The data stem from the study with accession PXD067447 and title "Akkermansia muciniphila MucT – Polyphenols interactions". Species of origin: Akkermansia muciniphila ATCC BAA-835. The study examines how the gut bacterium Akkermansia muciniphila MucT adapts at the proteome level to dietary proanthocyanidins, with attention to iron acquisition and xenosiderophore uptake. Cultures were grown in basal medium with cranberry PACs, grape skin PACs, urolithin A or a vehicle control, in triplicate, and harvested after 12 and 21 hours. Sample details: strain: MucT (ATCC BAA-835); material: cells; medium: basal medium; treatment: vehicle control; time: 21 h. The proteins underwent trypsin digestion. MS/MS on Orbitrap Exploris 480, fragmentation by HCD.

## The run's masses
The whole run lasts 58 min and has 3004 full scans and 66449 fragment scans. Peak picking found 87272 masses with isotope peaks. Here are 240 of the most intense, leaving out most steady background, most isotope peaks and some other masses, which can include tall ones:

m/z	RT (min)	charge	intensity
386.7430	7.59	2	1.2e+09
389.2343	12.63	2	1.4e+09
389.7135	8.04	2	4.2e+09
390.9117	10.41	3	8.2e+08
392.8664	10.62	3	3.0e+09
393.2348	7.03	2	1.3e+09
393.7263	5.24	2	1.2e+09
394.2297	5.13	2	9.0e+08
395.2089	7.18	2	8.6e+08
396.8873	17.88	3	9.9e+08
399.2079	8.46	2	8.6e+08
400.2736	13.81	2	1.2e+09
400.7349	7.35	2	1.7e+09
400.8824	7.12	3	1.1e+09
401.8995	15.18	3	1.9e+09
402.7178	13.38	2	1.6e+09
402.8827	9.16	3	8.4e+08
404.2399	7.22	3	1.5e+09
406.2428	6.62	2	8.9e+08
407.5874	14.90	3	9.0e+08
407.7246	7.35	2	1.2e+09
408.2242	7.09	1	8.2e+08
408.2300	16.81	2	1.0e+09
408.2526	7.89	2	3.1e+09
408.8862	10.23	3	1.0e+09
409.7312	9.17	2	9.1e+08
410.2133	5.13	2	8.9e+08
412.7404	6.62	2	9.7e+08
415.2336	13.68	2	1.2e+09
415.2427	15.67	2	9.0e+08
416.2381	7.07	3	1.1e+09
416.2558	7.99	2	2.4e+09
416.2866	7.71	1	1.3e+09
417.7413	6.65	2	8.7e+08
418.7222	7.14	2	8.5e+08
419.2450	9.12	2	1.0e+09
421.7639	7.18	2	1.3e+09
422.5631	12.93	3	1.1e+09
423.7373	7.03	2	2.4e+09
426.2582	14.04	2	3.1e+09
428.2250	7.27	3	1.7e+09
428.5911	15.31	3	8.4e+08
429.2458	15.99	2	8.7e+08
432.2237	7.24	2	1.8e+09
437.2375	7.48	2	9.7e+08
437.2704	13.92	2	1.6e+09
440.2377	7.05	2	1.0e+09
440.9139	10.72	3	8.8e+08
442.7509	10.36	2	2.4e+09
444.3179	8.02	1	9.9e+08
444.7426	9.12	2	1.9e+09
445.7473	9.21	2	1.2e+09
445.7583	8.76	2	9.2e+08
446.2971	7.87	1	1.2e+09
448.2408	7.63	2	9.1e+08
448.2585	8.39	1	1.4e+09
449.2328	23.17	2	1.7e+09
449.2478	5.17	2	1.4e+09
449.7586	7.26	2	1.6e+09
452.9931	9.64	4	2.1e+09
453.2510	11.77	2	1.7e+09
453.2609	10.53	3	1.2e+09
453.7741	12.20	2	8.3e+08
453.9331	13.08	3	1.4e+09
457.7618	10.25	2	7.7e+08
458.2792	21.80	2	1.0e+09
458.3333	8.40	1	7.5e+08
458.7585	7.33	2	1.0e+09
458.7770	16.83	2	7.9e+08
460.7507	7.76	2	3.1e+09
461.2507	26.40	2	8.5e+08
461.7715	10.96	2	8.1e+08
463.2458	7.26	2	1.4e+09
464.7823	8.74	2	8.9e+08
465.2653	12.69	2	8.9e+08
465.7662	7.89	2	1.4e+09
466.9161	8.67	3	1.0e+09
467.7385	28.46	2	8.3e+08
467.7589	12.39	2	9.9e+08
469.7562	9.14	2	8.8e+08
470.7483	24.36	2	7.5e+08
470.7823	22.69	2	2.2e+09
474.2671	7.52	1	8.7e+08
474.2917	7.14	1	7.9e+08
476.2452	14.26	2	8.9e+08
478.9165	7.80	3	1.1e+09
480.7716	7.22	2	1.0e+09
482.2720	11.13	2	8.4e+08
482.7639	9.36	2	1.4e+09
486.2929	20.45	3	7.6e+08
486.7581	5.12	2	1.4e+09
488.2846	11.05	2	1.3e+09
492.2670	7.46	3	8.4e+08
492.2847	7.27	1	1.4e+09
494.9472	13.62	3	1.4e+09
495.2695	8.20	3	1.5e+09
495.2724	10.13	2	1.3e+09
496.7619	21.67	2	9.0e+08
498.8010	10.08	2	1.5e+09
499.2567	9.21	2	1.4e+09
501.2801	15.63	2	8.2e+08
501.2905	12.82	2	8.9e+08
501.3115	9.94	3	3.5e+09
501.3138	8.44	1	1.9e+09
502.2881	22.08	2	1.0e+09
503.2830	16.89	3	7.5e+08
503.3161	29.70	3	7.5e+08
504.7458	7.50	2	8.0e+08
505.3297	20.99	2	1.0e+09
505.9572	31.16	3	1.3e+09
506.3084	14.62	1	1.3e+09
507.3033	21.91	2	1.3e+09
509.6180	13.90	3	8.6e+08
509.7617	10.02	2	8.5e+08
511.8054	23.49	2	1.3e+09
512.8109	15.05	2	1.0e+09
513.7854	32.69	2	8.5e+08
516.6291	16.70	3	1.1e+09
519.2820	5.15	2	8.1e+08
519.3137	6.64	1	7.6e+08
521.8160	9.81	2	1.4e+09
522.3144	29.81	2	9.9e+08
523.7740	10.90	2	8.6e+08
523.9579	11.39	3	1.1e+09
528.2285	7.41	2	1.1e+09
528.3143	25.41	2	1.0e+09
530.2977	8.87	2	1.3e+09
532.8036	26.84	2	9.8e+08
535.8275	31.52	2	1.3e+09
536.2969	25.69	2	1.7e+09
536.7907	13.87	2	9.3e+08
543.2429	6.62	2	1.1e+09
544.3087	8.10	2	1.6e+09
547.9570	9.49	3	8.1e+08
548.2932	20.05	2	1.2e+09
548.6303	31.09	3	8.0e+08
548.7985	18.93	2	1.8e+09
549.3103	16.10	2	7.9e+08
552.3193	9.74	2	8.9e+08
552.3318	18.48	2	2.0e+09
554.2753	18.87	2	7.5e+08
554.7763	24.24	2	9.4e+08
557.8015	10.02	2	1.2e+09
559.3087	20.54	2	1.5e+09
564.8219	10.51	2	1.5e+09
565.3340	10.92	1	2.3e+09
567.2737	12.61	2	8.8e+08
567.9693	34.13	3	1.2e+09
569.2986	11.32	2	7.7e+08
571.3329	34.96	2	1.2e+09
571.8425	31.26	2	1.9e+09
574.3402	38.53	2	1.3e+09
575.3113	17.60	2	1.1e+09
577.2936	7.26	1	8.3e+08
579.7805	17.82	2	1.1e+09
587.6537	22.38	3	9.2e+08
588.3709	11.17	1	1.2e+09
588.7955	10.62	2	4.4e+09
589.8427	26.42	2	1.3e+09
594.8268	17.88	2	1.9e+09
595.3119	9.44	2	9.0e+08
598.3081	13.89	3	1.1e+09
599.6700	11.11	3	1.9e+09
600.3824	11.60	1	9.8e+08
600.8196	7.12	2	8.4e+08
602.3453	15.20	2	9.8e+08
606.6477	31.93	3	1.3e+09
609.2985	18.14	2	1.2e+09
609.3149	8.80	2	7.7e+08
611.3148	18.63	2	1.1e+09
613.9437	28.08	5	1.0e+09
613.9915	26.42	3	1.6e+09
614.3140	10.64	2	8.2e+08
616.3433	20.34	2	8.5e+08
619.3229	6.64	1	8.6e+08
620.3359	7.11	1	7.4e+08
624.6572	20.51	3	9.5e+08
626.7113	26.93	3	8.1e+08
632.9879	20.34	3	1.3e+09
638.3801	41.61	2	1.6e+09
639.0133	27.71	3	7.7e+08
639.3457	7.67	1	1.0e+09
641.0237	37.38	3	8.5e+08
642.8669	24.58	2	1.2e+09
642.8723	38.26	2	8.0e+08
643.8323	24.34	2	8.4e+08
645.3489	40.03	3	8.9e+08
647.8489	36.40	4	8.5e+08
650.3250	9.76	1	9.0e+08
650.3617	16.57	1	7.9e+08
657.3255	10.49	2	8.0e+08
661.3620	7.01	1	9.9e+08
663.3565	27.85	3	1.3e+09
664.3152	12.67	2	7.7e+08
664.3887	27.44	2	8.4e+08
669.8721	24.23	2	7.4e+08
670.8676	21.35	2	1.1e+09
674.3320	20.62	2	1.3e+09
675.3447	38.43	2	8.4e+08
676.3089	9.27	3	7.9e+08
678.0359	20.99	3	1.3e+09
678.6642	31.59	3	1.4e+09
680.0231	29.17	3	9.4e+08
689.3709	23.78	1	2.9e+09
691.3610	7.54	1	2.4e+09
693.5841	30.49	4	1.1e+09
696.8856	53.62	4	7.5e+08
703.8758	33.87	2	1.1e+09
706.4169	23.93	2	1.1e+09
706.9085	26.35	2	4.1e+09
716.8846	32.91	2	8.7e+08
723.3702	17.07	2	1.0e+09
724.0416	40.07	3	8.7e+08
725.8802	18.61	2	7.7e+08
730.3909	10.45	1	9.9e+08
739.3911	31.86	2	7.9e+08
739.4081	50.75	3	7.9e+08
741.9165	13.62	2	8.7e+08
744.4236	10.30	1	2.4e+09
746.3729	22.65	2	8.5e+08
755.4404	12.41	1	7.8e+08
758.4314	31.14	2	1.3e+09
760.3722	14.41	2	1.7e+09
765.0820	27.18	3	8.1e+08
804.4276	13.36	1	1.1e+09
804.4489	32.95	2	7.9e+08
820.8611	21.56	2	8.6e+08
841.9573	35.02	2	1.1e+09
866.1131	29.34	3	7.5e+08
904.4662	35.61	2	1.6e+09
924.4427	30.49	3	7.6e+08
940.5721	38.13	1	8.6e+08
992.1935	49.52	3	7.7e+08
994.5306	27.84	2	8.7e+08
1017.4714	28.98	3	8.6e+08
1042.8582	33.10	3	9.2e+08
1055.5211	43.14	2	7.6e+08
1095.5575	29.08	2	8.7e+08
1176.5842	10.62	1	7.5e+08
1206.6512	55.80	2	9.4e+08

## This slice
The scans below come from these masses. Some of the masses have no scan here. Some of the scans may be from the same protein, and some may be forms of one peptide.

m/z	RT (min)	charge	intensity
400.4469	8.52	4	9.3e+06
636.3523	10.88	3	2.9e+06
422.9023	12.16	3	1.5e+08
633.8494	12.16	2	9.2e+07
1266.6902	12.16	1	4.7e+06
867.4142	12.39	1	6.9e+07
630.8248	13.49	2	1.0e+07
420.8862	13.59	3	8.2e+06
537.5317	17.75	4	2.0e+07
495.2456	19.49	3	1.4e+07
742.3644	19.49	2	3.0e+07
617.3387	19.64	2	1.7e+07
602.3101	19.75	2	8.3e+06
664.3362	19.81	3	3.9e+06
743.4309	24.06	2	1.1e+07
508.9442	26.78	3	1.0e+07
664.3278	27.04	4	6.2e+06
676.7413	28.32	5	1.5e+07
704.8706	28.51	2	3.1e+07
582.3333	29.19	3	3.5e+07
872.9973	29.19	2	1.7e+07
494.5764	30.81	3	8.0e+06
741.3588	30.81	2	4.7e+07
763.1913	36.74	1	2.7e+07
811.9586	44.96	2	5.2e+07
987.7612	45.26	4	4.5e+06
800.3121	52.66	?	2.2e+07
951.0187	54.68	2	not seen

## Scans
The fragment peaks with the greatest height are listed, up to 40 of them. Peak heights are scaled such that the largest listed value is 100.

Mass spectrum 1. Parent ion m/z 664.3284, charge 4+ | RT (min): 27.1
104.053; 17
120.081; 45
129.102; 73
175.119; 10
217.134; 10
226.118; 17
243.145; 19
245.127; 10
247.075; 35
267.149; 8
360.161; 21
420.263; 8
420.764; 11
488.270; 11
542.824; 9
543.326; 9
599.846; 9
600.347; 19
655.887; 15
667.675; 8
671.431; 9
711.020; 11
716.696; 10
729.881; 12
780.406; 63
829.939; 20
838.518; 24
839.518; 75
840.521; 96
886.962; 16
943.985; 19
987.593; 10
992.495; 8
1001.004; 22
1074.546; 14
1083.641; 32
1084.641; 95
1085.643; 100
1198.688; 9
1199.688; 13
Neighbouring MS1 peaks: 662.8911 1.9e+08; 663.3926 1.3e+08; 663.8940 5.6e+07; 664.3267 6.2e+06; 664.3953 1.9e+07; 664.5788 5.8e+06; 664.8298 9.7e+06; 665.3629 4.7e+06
Assignment: MDLFFNNNVTEGYKNHSQIARR, 0.90
Protein: Type II site-specific deoxyribonuclease (Amuc_1564, B2ULJ8)
Fragment matches: 104.053 (imm. M), 120.081 (imm. F), 175.119 (y1), 247.075 (b2), 360.161 (b3), 667.675 (y17+++), 716.696 (y18+++), 729.881 (y12++), 780.406 (y13++), 829.939 (y14++), 886.962 (y15++), 943.985 (y16++), 992.495 (y17-NH3++), 1001.004 (y17++), 1074.546 (y18++)

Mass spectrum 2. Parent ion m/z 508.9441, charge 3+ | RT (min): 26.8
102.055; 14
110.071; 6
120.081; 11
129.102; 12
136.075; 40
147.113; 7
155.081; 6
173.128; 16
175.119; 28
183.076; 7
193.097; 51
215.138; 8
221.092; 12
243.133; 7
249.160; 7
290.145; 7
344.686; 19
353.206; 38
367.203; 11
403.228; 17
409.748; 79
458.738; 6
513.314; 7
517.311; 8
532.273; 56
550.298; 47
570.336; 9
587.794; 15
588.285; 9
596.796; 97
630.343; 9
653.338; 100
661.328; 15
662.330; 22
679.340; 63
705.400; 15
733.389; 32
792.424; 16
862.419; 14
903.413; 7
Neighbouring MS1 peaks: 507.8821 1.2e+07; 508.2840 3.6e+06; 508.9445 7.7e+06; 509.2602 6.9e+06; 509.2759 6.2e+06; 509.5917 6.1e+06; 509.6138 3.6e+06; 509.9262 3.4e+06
Assignment: LRDKGYIEFLDR, 0.99
Protein: Type II site-specific deoxyribonuclease (Amuc_1564, B2ULJ8)
Fragment matches: 102.055 (imm. E), 120.081 (imm. F), 136.075 (imm. Y), 175.119 (y1), 290.145 (y2), 367.203 (b6++), 403.228 (y3), 513.314 (b4), 550.298 (y4), 570.336 (b5), 661.328 (y5-H2O), 679.340 (y5), 792.424 (y6)

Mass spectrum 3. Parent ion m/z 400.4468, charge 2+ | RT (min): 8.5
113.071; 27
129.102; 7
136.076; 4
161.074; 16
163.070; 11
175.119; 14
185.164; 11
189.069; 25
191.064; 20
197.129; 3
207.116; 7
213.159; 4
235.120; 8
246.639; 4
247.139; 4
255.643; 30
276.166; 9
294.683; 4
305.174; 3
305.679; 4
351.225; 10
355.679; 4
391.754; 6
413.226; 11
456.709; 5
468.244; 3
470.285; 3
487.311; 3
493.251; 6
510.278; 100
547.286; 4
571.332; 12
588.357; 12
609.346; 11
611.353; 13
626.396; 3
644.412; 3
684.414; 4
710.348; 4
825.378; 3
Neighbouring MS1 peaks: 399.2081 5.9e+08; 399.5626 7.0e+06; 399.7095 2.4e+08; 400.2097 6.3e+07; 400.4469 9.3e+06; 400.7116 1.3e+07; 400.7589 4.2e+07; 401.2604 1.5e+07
Assignment: unidentified

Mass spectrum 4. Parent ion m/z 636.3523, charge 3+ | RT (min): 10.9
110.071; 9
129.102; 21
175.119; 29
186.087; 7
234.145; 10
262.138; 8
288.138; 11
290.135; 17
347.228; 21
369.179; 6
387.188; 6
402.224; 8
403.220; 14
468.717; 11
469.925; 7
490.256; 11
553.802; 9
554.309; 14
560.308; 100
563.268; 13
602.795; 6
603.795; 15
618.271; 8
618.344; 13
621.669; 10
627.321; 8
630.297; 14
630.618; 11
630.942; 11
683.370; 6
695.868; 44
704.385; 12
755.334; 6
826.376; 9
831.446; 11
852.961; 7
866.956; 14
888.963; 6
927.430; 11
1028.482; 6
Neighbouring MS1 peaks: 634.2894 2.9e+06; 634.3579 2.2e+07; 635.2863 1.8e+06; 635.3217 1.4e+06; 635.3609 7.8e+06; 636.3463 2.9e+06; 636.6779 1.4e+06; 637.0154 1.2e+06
Assignment: LDSAIPGRQPGRNTTPAR, 0.60; none of these, 0.40
Protein: 2-alkenal reductase (Amuc_0669, B2UPX1), if the peptide is right
Fragment matches: 175.119 (y1), 369.179 (b4-H2O), 387.188 (b4), 560.308 (y16+++), 618.344 (y11-H2O++), 627.321 (int PGRNTT), 695.868 (y13-NH3++), 704.385 (y13++), 831.446 (b16++), 866.956 (b17++), 888.963 (y17-NH3++)

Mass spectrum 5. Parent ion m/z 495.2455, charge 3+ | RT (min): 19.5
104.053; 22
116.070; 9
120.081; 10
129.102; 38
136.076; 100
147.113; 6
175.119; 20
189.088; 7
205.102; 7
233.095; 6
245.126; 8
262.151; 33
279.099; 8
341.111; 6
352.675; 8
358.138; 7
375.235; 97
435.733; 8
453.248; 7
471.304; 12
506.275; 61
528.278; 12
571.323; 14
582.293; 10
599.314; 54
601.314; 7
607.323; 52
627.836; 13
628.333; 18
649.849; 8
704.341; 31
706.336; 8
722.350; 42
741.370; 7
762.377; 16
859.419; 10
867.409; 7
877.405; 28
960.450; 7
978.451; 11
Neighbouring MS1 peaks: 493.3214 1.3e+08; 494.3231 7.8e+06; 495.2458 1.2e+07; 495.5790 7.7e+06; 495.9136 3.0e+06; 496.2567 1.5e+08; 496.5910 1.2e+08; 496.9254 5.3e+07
Assignment: KINDGAYDTMISR, 0.99
Protein: Type II site-specific deoxyribonuclease (Amuc_1564, B2ULJ8)
Fragment matches: 104.053 (imm. M), 136.076 (imm. Y), 175.119 (y1), 205.102 (int TM-CO), 233.095 (int TM), 245.126 (y2-NH3), 262.151 (y2), 279.099 (int YD), 352.675 (y6-H2O++), 358.138 (int NDGA), 375.235 (y3), 453.248 (b4-H2O), 506.275 (y4), 528.278 (b5), 571.323 (a6), 582.293 (b6-NH3), 599.314 (b6), 607.323 (y5), 704.341 (y6-H2O), 722.350 (y6), 762.377 (b7), 867.409 (y7-H2O), 877.405 (b8), 960.450 (b9-H2O), 978.451 (b9)

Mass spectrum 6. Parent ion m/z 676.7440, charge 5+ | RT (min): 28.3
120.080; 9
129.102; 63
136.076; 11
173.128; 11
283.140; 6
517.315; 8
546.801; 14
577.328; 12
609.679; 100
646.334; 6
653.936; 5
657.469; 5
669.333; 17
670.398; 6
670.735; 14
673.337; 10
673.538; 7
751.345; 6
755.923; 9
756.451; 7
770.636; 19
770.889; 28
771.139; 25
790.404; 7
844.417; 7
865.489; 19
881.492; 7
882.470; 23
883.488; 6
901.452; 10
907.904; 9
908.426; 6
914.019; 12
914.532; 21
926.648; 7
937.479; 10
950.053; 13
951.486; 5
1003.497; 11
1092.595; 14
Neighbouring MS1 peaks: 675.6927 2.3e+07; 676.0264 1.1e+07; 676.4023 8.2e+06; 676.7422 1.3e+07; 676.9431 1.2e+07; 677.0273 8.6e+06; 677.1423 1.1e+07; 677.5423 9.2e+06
Assignment: DGKPMKVEMVMKPSPSRDLLMAEYDKMPR, 0.60; none of these, 0.40
Protein: 2-alkenal reductase (Amuc_0669, B2UPX1), if the peptide is right
Fragment matches: 136.076 (imm. Y), 283.140 (b3-H2O), 646.334 (y5), 669.333 (y17+++), 673.337 (prec-NH3^5), 673.538 (prec-NH3^5 M+1), 770.889 (b14-H2O++), 1003.497 (y17++)

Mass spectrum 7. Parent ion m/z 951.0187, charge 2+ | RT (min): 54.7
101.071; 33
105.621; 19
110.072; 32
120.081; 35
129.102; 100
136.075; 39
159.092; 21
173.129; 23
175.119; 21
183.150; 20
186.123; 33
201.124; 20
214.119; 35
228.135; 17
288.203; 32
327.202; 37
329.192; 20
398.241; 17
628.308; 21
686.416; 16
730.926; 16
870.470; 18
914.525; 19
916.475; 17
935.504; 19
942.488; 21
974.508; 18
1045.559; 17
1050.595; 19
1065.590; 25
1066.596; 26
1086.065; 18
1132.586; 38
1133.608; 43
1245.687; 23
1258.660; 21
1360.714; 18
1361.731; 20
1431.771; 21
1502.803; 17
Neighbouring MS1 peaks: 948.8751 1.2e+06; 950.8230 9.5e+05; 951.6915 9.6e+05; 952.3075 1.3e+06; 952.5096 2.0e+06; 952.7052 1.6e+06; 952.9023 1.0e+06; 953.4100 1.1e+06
Assignment: NVLAAADISMLDVALDIR with an M+1 precursor, 0.99
Protein: 2-alkenal reductase (Amuc_0669, B2UPX1)
Fragment matches: 175.119 (y1), 186.123 (a2), 214.119 (b2), 288.203 (y2), 327.202 (b3), 398.241 (b4), 686.416 (y6), 914.525 (y8), 1045.559 (y9), 1132.586 (y10), 1245.687 (y11), 1360.714 (y12), 1431.771 (y13), 1502.803 (y14)

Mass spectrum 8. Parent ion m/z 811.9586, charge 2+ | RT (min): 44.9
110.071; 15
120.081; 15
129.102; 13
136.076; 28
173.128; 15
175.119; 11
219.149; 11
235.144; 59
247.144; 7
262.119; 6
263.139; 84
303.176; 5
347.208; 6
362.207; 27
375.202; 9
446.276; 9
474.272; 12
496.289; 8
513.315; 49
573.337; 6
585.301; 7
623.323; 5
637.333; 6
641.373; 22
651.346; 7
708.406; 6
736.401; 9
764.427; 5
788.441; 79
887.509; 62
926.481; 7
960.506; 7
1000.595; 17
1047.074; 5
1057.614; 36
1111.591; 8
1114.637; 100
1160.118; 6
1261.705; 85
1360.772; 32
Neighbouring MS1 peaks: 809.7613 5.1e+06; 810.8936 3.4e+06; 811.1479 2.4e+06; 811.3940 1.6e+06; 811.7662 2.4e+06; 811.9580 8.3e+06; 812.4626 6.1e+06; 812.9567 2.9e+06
Assignment: YVVFGGLVFQPIQR, 0.99
Protein: 2-alkenal reductase (Amuc_0669, B2UPX1)
Fragment matches: 120.081 (imm. F), 136.076 (imm. Y), 175.119 (y1), 219.149 (int VF-CO), 235.144 (a2), 247.144 (int VF), 262.119 (int FGG), 263.139 (b2), 303.176 (y2), 362.207 (b3), 375.202 (int VFQ), 496.289 (y4-NH3), 513.315 (y4), 623.323 (b6), 641.373 (y5), 708.406 (a7), 736.401 (b7), 788.441 (y6), 887.509 (y7), 1000.595 (y8), 1057.614 (y9), 1114.637 (y10), 1261.705 (y11), 1360.772 (y12)

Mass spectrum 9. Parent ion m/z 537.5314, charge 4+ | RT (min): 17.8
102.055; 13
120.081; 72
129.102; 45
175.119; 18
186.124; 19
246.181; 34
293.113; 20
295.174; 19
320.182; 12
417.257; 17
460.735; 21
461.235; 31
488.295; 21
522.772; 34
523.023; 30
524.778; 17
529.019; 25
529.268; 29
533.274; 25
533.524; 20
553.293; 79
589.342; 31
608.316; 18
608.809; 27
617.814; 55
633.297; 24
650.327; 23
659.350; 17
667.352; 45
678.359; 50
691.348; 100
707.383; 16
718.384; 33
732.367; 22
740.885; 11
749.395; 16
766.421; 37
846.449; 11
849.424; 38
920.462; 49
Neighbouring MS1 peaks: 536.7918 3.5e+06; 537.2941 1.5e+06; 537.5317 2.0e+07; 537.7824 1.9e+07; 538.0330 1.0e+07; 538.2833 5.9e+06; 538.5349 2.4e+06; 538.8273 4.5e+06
Assignment: NGERPLVFEGKAMETANKR, 0.99
Protein: 2-alkenal reductase (Amuc_0669, B2UPX1)
Fragment matches: 102.055 (imm. E), 120.081 (imm. F), 175.119 (y1), 186.124 (int GK), 295.174 (y5++), 417.257 (y3), 460.735 (y8++), 461.235 (y12+++), 488.295 (y4), 524.778 (y9++), 533.274 (prec-NH3++++), 533.524 (prec-NH3++++ M+1), 553.293 (y10++), 589.342 (y5), 608.809 (y11-H2O++), 617.814 (y11++), 650.327 (b6-NH3), 659.350 (y17+++), 667.352 (b6), 678.359 (y18+++), 691.348 (y12++), 718.384 (y6), 732.367 (y13-NH3++), 740.885 (y13++), 749.395 (b7-NH3), 766.421 (b7), 849.424 (y7), 920.462 (y8)

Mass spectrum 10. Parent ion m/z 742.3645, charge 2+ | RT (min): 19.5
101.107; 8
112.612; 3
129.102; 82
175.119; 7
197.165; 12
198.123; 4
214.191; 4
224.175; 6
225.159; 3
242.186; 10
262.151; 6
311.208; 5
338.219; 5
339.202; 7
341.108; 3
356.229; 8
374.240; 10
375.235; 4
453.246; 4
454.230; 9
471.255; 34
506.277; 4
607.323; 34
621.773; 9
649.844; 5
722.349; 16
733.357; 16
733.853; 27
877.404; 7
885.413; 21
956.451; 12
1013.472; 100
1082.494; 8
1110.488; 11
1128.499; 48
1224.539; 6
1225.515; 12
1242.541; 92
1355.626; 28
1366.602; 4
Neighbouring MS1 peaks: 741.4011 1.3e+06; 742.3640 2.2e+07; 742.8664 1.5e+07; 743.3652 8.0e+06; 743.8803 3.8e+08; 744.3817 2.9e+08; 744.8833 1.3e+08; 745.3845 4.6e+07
The same neutral mass as scan 5, at another charge and at about the same time. Recurring here: scan 5's b8, y1, y2, y3, y4, y5 and y6.
Assignment: KINDGAYDTMISR, 0.99
Protein: Type II site-specific deoxyribonuclease (Amuc_1564, B2ULJ8)
Fragment matches: 101.107 (a1), 175.119 (y1), 214.191 (a2), 224.175 (b2-H2O), 225.159 (b2-NH3), 242.186 (b2), 262.151 (y2), 338.219 (b3-H2O), 339.202 (b3-NH3), 356.229 (b3), 375.235 (y3), 453.246 (b4-H2O), 454.230 (b4-NH3), 471.255 (b4), 506.277 (y4), 607.323 (y5), 621.773 (y11++), 722.349 (y6), 733.357 (prec-H2O++), 733.853 (prec-NH3++), 877.404 (b8), 885.413 (y7), 956.451 (y8), 1013.472 (y9), 1110.488 (y10-H2O), 1128.499 (y10), 1224.539 (y11-H2O), 1225.515 (y11-NH3), 1242.541 (y11), 1355.626 (y12)

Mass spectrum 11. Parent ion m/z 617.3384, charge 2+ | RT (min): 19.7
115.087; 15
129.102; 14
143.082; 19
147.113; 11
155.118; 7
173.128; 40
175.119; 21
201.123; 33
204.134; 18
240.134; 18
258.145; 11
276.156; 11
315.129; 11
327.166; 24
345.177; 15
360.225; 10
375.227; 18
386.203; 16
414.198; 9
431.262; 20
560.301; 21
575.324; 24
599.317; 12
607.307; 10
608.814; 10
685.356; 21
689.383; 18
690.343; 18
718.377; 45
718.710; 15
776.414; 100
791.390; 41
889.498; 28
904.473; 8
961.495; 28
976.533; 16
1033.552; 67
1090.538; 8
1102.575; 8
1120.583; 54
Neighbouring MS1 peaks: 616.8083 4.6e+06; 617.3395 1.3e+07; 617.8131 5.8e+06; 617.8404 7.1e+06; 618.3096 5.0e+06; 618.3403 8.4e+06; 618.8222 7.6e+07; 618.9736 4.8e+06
Assignment: LSGSISNSIVEK, 0.99
Protein: 2-alkenal reductase (Amuc_0669, B2UPX1)
Fragment matches: 129.102 (y1-H2O), 147.113 (y1), 173.128 (a2), 201.123 (b2), 240.134 (b3-H2O), 258.145 (b3), 276.156 (y2), 327.166 (b4-H2O), 345.177 (b4), 375.227 (y3), 689.383 (y6), 776.414 (y7), 889.498 (y8), 976.533 (y9), 1033.552 (y10), 1102.575 (y11-H2O), 1120.583 (y11)
Likely interfering peptide: AAEGLTDSIAER [z=2] - 143.082 (b2), 175.119 (y1), 690.343 (y6), 791.390 (y7), 904.473 (y8), 961.495 (y9), 1090.538 (y10)

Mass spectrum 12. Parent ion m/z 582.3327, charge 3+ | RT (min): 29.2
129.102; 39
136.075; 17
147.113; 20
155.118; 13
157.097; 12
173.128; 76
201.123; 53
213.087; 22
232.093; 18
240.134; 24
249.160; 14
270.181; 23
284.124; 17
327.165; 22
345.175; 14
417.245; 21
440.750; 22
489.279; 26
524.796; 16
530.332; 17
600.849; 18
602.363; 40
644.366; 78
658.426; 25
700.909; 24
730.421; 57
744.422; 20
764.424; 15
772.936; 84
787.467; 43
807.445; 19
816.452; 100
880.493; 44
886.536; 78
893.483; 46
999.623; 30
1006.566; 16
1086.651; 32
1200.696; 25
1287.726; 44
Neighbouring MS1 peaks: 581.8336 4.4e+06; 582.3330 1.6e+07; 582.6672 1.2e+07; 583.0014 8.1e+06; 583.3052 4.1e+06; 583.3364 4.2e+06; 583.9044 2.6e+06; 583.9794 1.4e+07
Compared with scan 11, the neutral mass is about 511.31 Da heavier. Shared peaks include scan 11's b2, b4 and y1. Moved by the same mass: that scan's y2 to 787.467 (y7 here), y3 to 886.536 (y8 here), y6 to 1200.696 (y11 here), y7 to 1287.726 (y12 here).
Assignment: LSGSISNSIVEKINGVK, 0.99
Protein: 2-alkenal reductase (Amuc_0669, B2UPX1)
Fragment matches: 129.102 (y1-H2O), 147.113 (y1), 157.097 (int GV), 173.128 (a2), 201.123 (b2), 232.093 (int SGS), 240.134 (b3-H2O), 327.165 (b4-H2O), 345.175 (b4), 417.245 (y4), 530.332 (y5), 600.849 (y11++), 644.366 (y12++), 658.426 (y6), 700.909 (y13++), 744.422 (y14++), 764.424 (y15-NH3++), 772.936 (y15++), 787.467 (y7), 807.445 (y16-H2O++), 816.452 (y16++), 886.536 (y8), 999.623 (y9), 1086.651 (y10), 1200.696 (y11), 1287.726 (y12)

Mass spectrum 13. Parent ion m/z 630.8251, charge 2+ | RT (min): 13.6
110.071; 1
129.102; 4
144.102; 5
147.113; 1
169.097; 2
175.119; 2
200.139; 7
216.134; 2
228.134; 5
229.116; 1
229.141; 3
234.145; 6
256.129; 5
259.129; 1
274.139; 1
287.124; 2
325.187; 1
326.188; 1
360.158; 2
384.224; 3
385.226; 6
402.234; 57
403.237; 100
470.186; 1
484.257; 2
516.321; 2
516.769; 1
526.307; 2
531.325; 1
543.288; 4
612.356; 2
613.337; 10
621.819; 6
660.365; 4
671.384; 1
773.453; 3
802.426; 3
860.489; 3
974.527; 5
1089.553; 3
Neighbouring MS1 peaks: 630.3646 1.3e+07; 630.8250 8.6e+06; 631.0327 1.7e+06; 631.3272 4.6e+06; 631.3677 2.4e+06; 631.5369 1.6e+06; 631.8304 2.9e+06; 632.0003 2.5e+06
Assignment: VEMVMKPSPSR, 0.90
Protein: 2-alkenal reductase (Amuc_0669, B2UPX1)
Fragment matches: 175.119 (y1), 229.116 (b2), 360.158 (b3), 516.769 (y9++), 543.288 (y5), 621.819 (prec-H2O++), 671.384 (y6), 802.426 (y7)

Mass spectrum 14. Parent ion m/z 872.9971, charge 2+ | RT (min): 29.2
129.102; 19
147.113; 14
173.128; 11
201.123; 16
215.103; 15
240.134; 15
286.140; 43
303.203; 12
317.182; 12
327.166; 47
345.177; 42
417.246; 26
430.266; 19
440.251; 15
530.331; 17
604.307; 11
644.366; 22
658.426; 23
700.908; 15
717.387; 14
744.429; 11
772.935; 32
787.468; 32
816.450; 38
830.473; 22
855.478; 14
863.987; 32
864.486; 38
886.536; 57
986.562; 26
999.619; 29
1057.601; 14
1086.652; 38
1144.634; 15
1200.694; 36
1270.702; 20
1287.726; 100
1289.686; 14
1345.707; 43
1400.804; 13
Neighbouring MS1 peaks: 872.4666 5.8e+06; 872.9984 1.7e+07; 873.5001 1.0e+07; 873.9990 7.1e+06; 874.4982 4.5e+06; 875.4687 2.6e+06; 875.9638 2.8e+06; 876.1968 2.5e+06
Same neutral mass as scan 12, at another charge and at about the same time. The peaks in common include that scan's y10, y11, y12, y12++, y13++, y14++, y15++ and y16++.
Assignment: LSGSISNSIVEKINGVK, 0.99
Protein: 2-alkenal reductase (Amuc_0669, B2UPX1)
Fragment matches: 129.102 (y1-H2O), 147.113 (y1), 173.128 (a2), 201.123 (b2), 240.134 (b3-H2O), 303.203 (y3), 317.182 (a4), 327.166 (b4-H2O), 345.177 (b4), 417.246 (y4), 440.251 (b5-H2O), 530.331 (y5), 644.366 (y12++), 658.426 (y6), 700.908 (y13++), 744.429 (y14++), 772.935 (y15++), 787.468 (y7), 816.450 (y16++), 863.987 (prec-H2O++), 864.486 (prec-NH3++), 886.536 (y8), 999.619 (y9), 1086.652 (y10), 1200.694 (y11), 1270.702 (y12-NH3), 1287.726 (y12), 1400.804 (y13)
Likely interfering peptide: VDAIGGSSAGVIINSEVR [z=2] - 215.103 (b2), 286.140 (b3), 604.307 (y5), 717.387 (y6), 830.473 (y7), 986.562 (y9), 1057.601 (y10), 1144.634 (y11), 1345.707 (y14)

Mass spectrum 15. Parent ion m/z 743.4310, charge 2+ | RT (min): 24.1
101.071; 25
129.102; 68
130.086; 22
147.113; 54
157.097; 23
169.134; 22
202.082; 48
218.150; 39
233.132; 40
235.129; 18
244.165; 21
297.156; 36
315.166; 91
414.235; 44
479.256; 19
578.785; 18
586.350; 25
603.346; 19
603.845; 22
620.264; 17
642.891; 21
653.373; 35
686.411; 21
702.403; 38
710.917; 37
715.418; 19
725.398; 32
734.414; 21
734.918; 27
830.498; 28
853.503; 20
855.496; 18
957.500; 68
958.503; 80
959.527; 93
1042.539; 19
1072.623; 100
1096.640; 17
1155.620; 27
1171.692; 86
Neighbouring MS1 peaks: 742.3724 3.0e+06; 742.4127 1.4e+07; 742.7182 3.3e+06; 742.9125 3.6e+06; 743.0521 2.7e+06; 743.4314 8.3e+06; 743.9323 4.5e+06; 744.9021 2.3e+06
Assignment: NSIVIEKEEILAK, 0.99
Protein: Type II site-specific deoxyribonuclease (Amuc_1564, B2ULJ8)
Fragment matches: 129.102 (y1-H2O), 130.086 (y1-NH3), 147.113 (y1), 202.082 (b2), 218.150 (y2), 297.156 (b3-H2O), 315.166 (b3), 414.235 (b4), 586.350 (y10++), 642.891 (y11++), 686.411 (y12++), 702.403 (y6), 734.918 (prec-NH3++), 830.498 (y7), 1042.539 (b9), 1072.623 (y9), 1155.620 (b10), 1171.692 (y10)

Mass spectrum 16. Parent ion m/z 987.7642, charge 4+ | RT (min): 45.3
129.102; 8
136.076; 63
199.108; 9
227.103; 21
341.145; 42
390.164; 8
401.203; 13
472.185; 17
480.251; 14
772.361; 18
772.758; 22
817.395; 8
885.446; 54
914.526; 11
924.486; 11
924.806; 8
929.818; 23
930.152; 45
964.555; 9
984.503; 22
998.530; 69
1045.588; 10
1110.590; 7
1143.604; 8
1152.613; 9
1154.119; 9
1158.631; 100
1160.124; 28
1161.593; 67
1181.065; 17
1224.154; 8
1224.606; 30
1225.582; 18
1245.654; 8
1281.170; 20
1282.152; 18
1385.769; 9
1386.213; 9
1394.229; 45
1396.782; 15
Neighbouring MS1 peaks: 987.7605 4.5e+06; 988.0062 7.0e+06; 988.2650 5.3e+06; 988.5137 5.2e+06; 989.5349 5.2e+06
Assignment: GLTHAYELLYPENMPEYVVIELKNGERPLVFEGK, 0.90
Protein: 2-alkenal reductase (Amuc_0669, B2UPX1)
Fragment matches: 129.102 (y1-H2O), 136.076 (imm. Y), 199.108 (int PE-CO), 227.103 (int PE), 341.145 (int PEN), 390.164 (int YPE), 472.185 (int PENM), 480.251 (b5), 772.361 (b7), 772.758 (y20+++), 885.446 (b8), 914.526 (y16++), 929.818 (y24+++), 930.152 (y24+++ M+1), 998.530 (b9), 1045.588 (y18++), 1158.631 (y20++), 1161.593 (b10), 1224.154 (y21++), 1245.654 (y11), 1281.170 (y22++), 1394.229 (y24++)

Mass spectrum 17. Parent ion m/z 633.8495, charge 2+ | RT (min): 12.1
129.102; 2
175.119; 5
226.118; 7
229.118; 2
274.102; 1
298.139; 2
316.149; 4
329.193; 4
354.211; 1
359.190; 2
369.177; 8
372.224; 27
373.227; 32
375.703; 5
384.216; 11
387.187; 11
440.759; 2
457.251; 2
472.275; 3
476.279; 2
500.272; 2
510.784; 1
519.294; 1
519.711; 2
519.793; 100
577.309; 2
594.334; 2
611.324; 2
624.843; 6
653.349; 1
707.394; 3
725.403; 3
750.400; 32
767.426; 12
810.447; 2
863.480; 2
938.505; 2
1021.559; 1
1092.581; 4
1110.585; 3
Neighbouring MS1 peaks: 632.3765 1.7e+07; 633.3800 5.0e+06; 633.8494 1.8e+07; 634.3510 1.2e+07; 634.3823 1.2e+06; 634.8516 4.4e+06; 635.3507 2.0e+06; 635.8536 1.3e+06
Assignment: LDSAIPGRQPGR, 0.99
Protein: 2-alkenal reductase (Amuc_0669, B2UPX1)
Fragment matches: 175.119 (y1), 226.118 (int QP), 229.118 (b2), 274.102 (int DSA), 298.139 (b3-H2O), 316.149 (b3), 329.193 (y3), 359.190 (a4), 369.177 (b4-H2O), 375.703 (y7-NH3++), 384.216 (y7++), 387.187 (b4), 440.759 (y8++), 457.251 (y4), 472.275 (a5), 476.279 (y9++), 500.272 (b5), 510.784 (y10-H2O++), 519.793 (y10++), 577.309 (y11++), 624.843 (prec-H2O++), 653.349 (y6-NH3), 750.400 (y7-NH3), 767.426 (y7), 810.447 (b8), 863.480 (y8-NH3), 938.505 (b9), 1021.559 (y10-NH3), 1092.581 (b11)

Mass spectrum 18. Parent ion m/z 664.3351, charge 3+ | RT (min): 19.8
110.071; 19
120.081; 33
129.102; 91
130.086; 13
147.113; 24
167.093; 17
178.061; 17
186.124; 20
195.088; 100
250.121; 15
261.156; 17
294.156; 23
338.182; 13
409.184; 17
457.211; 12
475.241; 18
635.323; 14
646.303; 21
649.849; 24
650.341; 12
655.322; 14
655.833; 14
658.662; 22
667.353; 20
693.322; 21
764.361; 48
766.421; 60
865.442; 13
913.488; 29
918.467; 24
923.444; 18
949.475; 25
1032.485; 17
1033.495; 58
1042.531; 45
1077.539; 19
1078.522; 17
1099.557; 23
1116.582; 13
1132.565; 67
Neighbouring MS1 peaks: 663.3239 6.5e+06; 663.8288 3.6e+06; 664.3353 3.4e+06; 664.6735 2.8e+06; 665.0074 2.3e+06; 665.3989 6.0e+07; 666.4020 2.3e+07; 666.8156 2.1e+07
Against scan 9, the neutral mass is about 156.11 Da lighter. Shared peaks include that scan's b6 and b7. Moved by the same mass, divided by the ion's charge: that scan's y7 to 693.322 (y6 here), y8 to 764.361 (y7 here), y10++ to 475.241 (y9++ here).
Assignment: NGERPLVFEGKAMETANK, 0.90
Protein: 2-alkenal reductase (Amuc_0669, B2UPX1)
Fragment matches: 120.081 (imm. F), 129.102 (y1-H2O), 130.086 (y1-NH3), 147.113 (y1), 186.124 (int GK), 261.156 (y2), 457.211 (b4), 475.241 (y9++), 649.849 (b12++), 658.662 (prec-NH3+++), 667.353 (b6), 693.322 (y6), 764.361 (y7), 766.421 (b7), 913.488 (b8), 949.475 (y9), 1042.531 (b9), 1078.522 (y10), 1099.557 (b10)

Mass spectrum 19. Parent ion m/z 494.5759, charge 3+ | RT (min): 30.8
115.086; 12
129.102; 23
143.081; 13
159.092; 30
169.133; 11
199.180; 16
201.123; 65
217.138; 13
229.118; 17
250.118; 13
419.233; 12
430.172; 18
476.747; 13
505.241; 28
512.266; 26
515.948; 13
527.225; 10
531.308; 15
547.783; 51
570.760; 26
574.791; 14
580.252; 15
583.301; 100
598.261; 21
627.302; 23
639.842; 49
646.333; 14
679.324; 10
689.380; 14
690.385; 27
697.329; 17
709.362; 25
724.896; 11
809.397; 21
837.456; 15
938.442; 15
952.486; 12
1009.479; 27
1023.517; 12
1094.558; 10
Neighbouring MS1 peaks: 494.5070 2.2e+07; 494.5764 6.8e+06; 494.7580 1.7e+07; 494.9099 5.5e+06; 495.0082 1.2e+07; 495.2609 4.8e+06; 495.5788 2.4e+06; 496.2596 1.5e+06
Assignment: DLLMAEYDKMPR, 0.99
Protein: 2-alkenal reductase (Amuc_0669, B2UPX1)
Fragment matches: 201.123 (a2), 229.118 (b2), 505.241 (y8++), 531.308 (y4), 570.760 (y9++), 627.302 (y10++), 646.333 (y5), 809.397 (y6), 938.442 (y7), 1009.479 (y8)
Likely interfering peptide: QDWPAVIAAADKYRENK [z=4] - 430.172 (b3), 527.225 (b4), 598.261 (b5), 697.329 (b6), 709.362 (y5), 837.456 (y6), 952.486 (b9), 1023.517 (y8), 1094.558 (y9)

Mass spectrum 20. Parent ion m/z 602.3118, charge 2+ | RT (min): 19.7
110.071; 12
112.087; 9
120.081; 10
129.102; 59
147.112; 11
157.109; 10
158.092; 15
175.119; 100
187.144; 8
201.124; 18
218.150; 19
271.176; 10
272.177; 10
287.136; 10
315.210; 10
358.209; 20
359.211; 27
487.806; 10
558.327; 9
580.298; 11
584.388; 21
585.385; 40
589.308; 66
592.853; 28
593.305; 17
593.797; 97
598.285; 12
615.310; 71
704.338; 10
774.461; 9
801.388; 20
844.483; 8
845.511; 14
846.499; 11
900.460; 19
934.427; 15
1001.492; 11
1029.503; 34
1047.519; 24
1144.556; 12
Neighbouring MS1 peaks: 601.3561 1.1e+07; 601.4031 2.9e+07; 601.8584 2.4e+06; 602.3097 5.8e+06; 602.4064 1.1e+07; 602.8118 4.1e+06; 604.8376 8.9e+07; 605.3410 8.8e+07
Assignment: RLTEDWVER, 0.99
Protein: Type II site-specific deoxyribonuclease (Amuc_1564, B2ULJ8)
Fragment matches: 112.087 (imm. R-NH3), 157.109 (y1-H2O), 158.092 (y1-NH3), 175.119 (y1), 287.136 (y2-NH3), 589.308 (y4), 593.305 (prec-H2O++), 593.797 (prec-NH3++), 598.285 (b5-NH3), 615.310 (b5), 704.338 (y5), 801.388 (b6), 900.460 (b7), 934.427 (y7), 1029.503 (b8), 1047.519 (y8)

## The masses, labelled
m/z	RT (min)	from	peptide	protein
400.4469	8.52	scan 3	not assigned	-
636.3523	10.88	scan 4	LDSAIPGRQPGRNTTPAR (uncertain)	2-alkenal reductase (B2UPX1), if the peptide is right
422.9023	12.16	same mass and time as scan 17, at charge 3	LDSAIPGRQPGR	2-alkenal reductase (B2UPX1)
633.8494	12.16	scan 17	LDSAIPGRQPGR	2-alkenal reductase (B2UPX1)
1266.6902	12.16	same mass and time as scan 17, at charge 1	LDSAIPGRQPGR	2-alkenal reductase (B2UPX1)
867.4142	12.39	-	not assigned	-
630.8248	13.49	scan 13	VEMVMKPSPSR	2-alkenal reductase (B2UPX1)
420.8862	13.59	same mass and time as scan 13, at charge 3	VEMVMKPSPSR	2-alkenal reductase (B2UPX1)
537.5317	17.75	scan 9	NGERPLVFEGKAMETANKR	2-alkenal reductase (B2UPX1)
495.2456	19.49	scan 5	KINDGAYDTMISR	Type II site-specific deoxyribonuclease (B2ULJ8)
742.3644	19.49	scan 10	KINDGAYDTMISR	Type II site-specific deoxyribonuclease (B2ULJ8)
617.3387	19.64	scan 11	LSGSISNSIVEK	2-alkenal reductase (B2UPX1)
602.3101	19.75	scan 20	RLTEDWVER	Type II site-specific deoxyribonuclease (B2ULJ8)
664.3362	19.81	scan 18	NGERPLVFEGKAMETANK	2-alkenal reductase (B2UPX1)
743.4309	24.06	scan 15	NSIVIEKEEILAK	Type II site-specific deoxyribonuclease (B2ULJ8)
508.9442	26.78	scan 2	LRDKGYIEFLDR	Type II site-specific deoxyribonuclease (B2ULJ8)
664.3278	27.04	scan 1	MDLFFNNNVTEGYKNHSQIARR	Type II site-specific deoxyribonuclease (B2ULJ8)
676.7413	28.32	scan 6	DGKPMKVEMVMKPSPSRDLLMAEYDKMPR (uncertain)	2-alkenal reductase (B2UPX1), if the peptide is right
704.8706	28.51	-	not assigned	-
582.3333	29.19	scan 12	LSGSISNSIVEKINGVK	2-alkenal reductase (B2UPX1)
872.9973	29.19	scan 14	LSGSISNSIVEKINGVK	2-alkenal reductase (B2UPX1)
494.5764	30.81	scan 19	DLLMAEYDKMPR	2-alkenal reductase (B2UPX1)
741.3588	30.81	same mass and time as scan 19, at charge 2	DLLMAEYDKMPR	2-alkenal reductase (B2UPX1)
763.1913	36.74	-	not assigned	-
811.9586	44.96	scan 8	YVVFGGLVFQPIQR	2-alkenal reductase (B2UPX1)
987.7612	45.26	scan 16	GLTHAYELLYPENMPEYVVIELKNGERPLVFEGK	2-alkenal reductase (B2UPX1)
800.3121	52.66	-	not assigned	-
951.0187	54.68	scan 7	NVLAAADISMLDVALDIR with an M+1 precursor	2-alkenal reductase (B2UPX1)

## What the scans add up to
- Scans 1, 2, 5, 10, 15 and 20: 5 peptides of Type II site-specific deoxyribonuclease (Amuc_1564, B2ULJ8). These scans cover residues 1-30, 78-90, 161-173 and 239-250 of its 256 residues.
- Scans 7, 8, 9, 11, 12, 13, 14, 16, 17, 18 and 19: 10 peptides of 2-alkenal reductase (Amuc_0669, B2UPX1). These scans cover residues 351-405, 434-450, 453-494 and 507-518 of its 524 residues. Scans 4 and 6 may belong here too.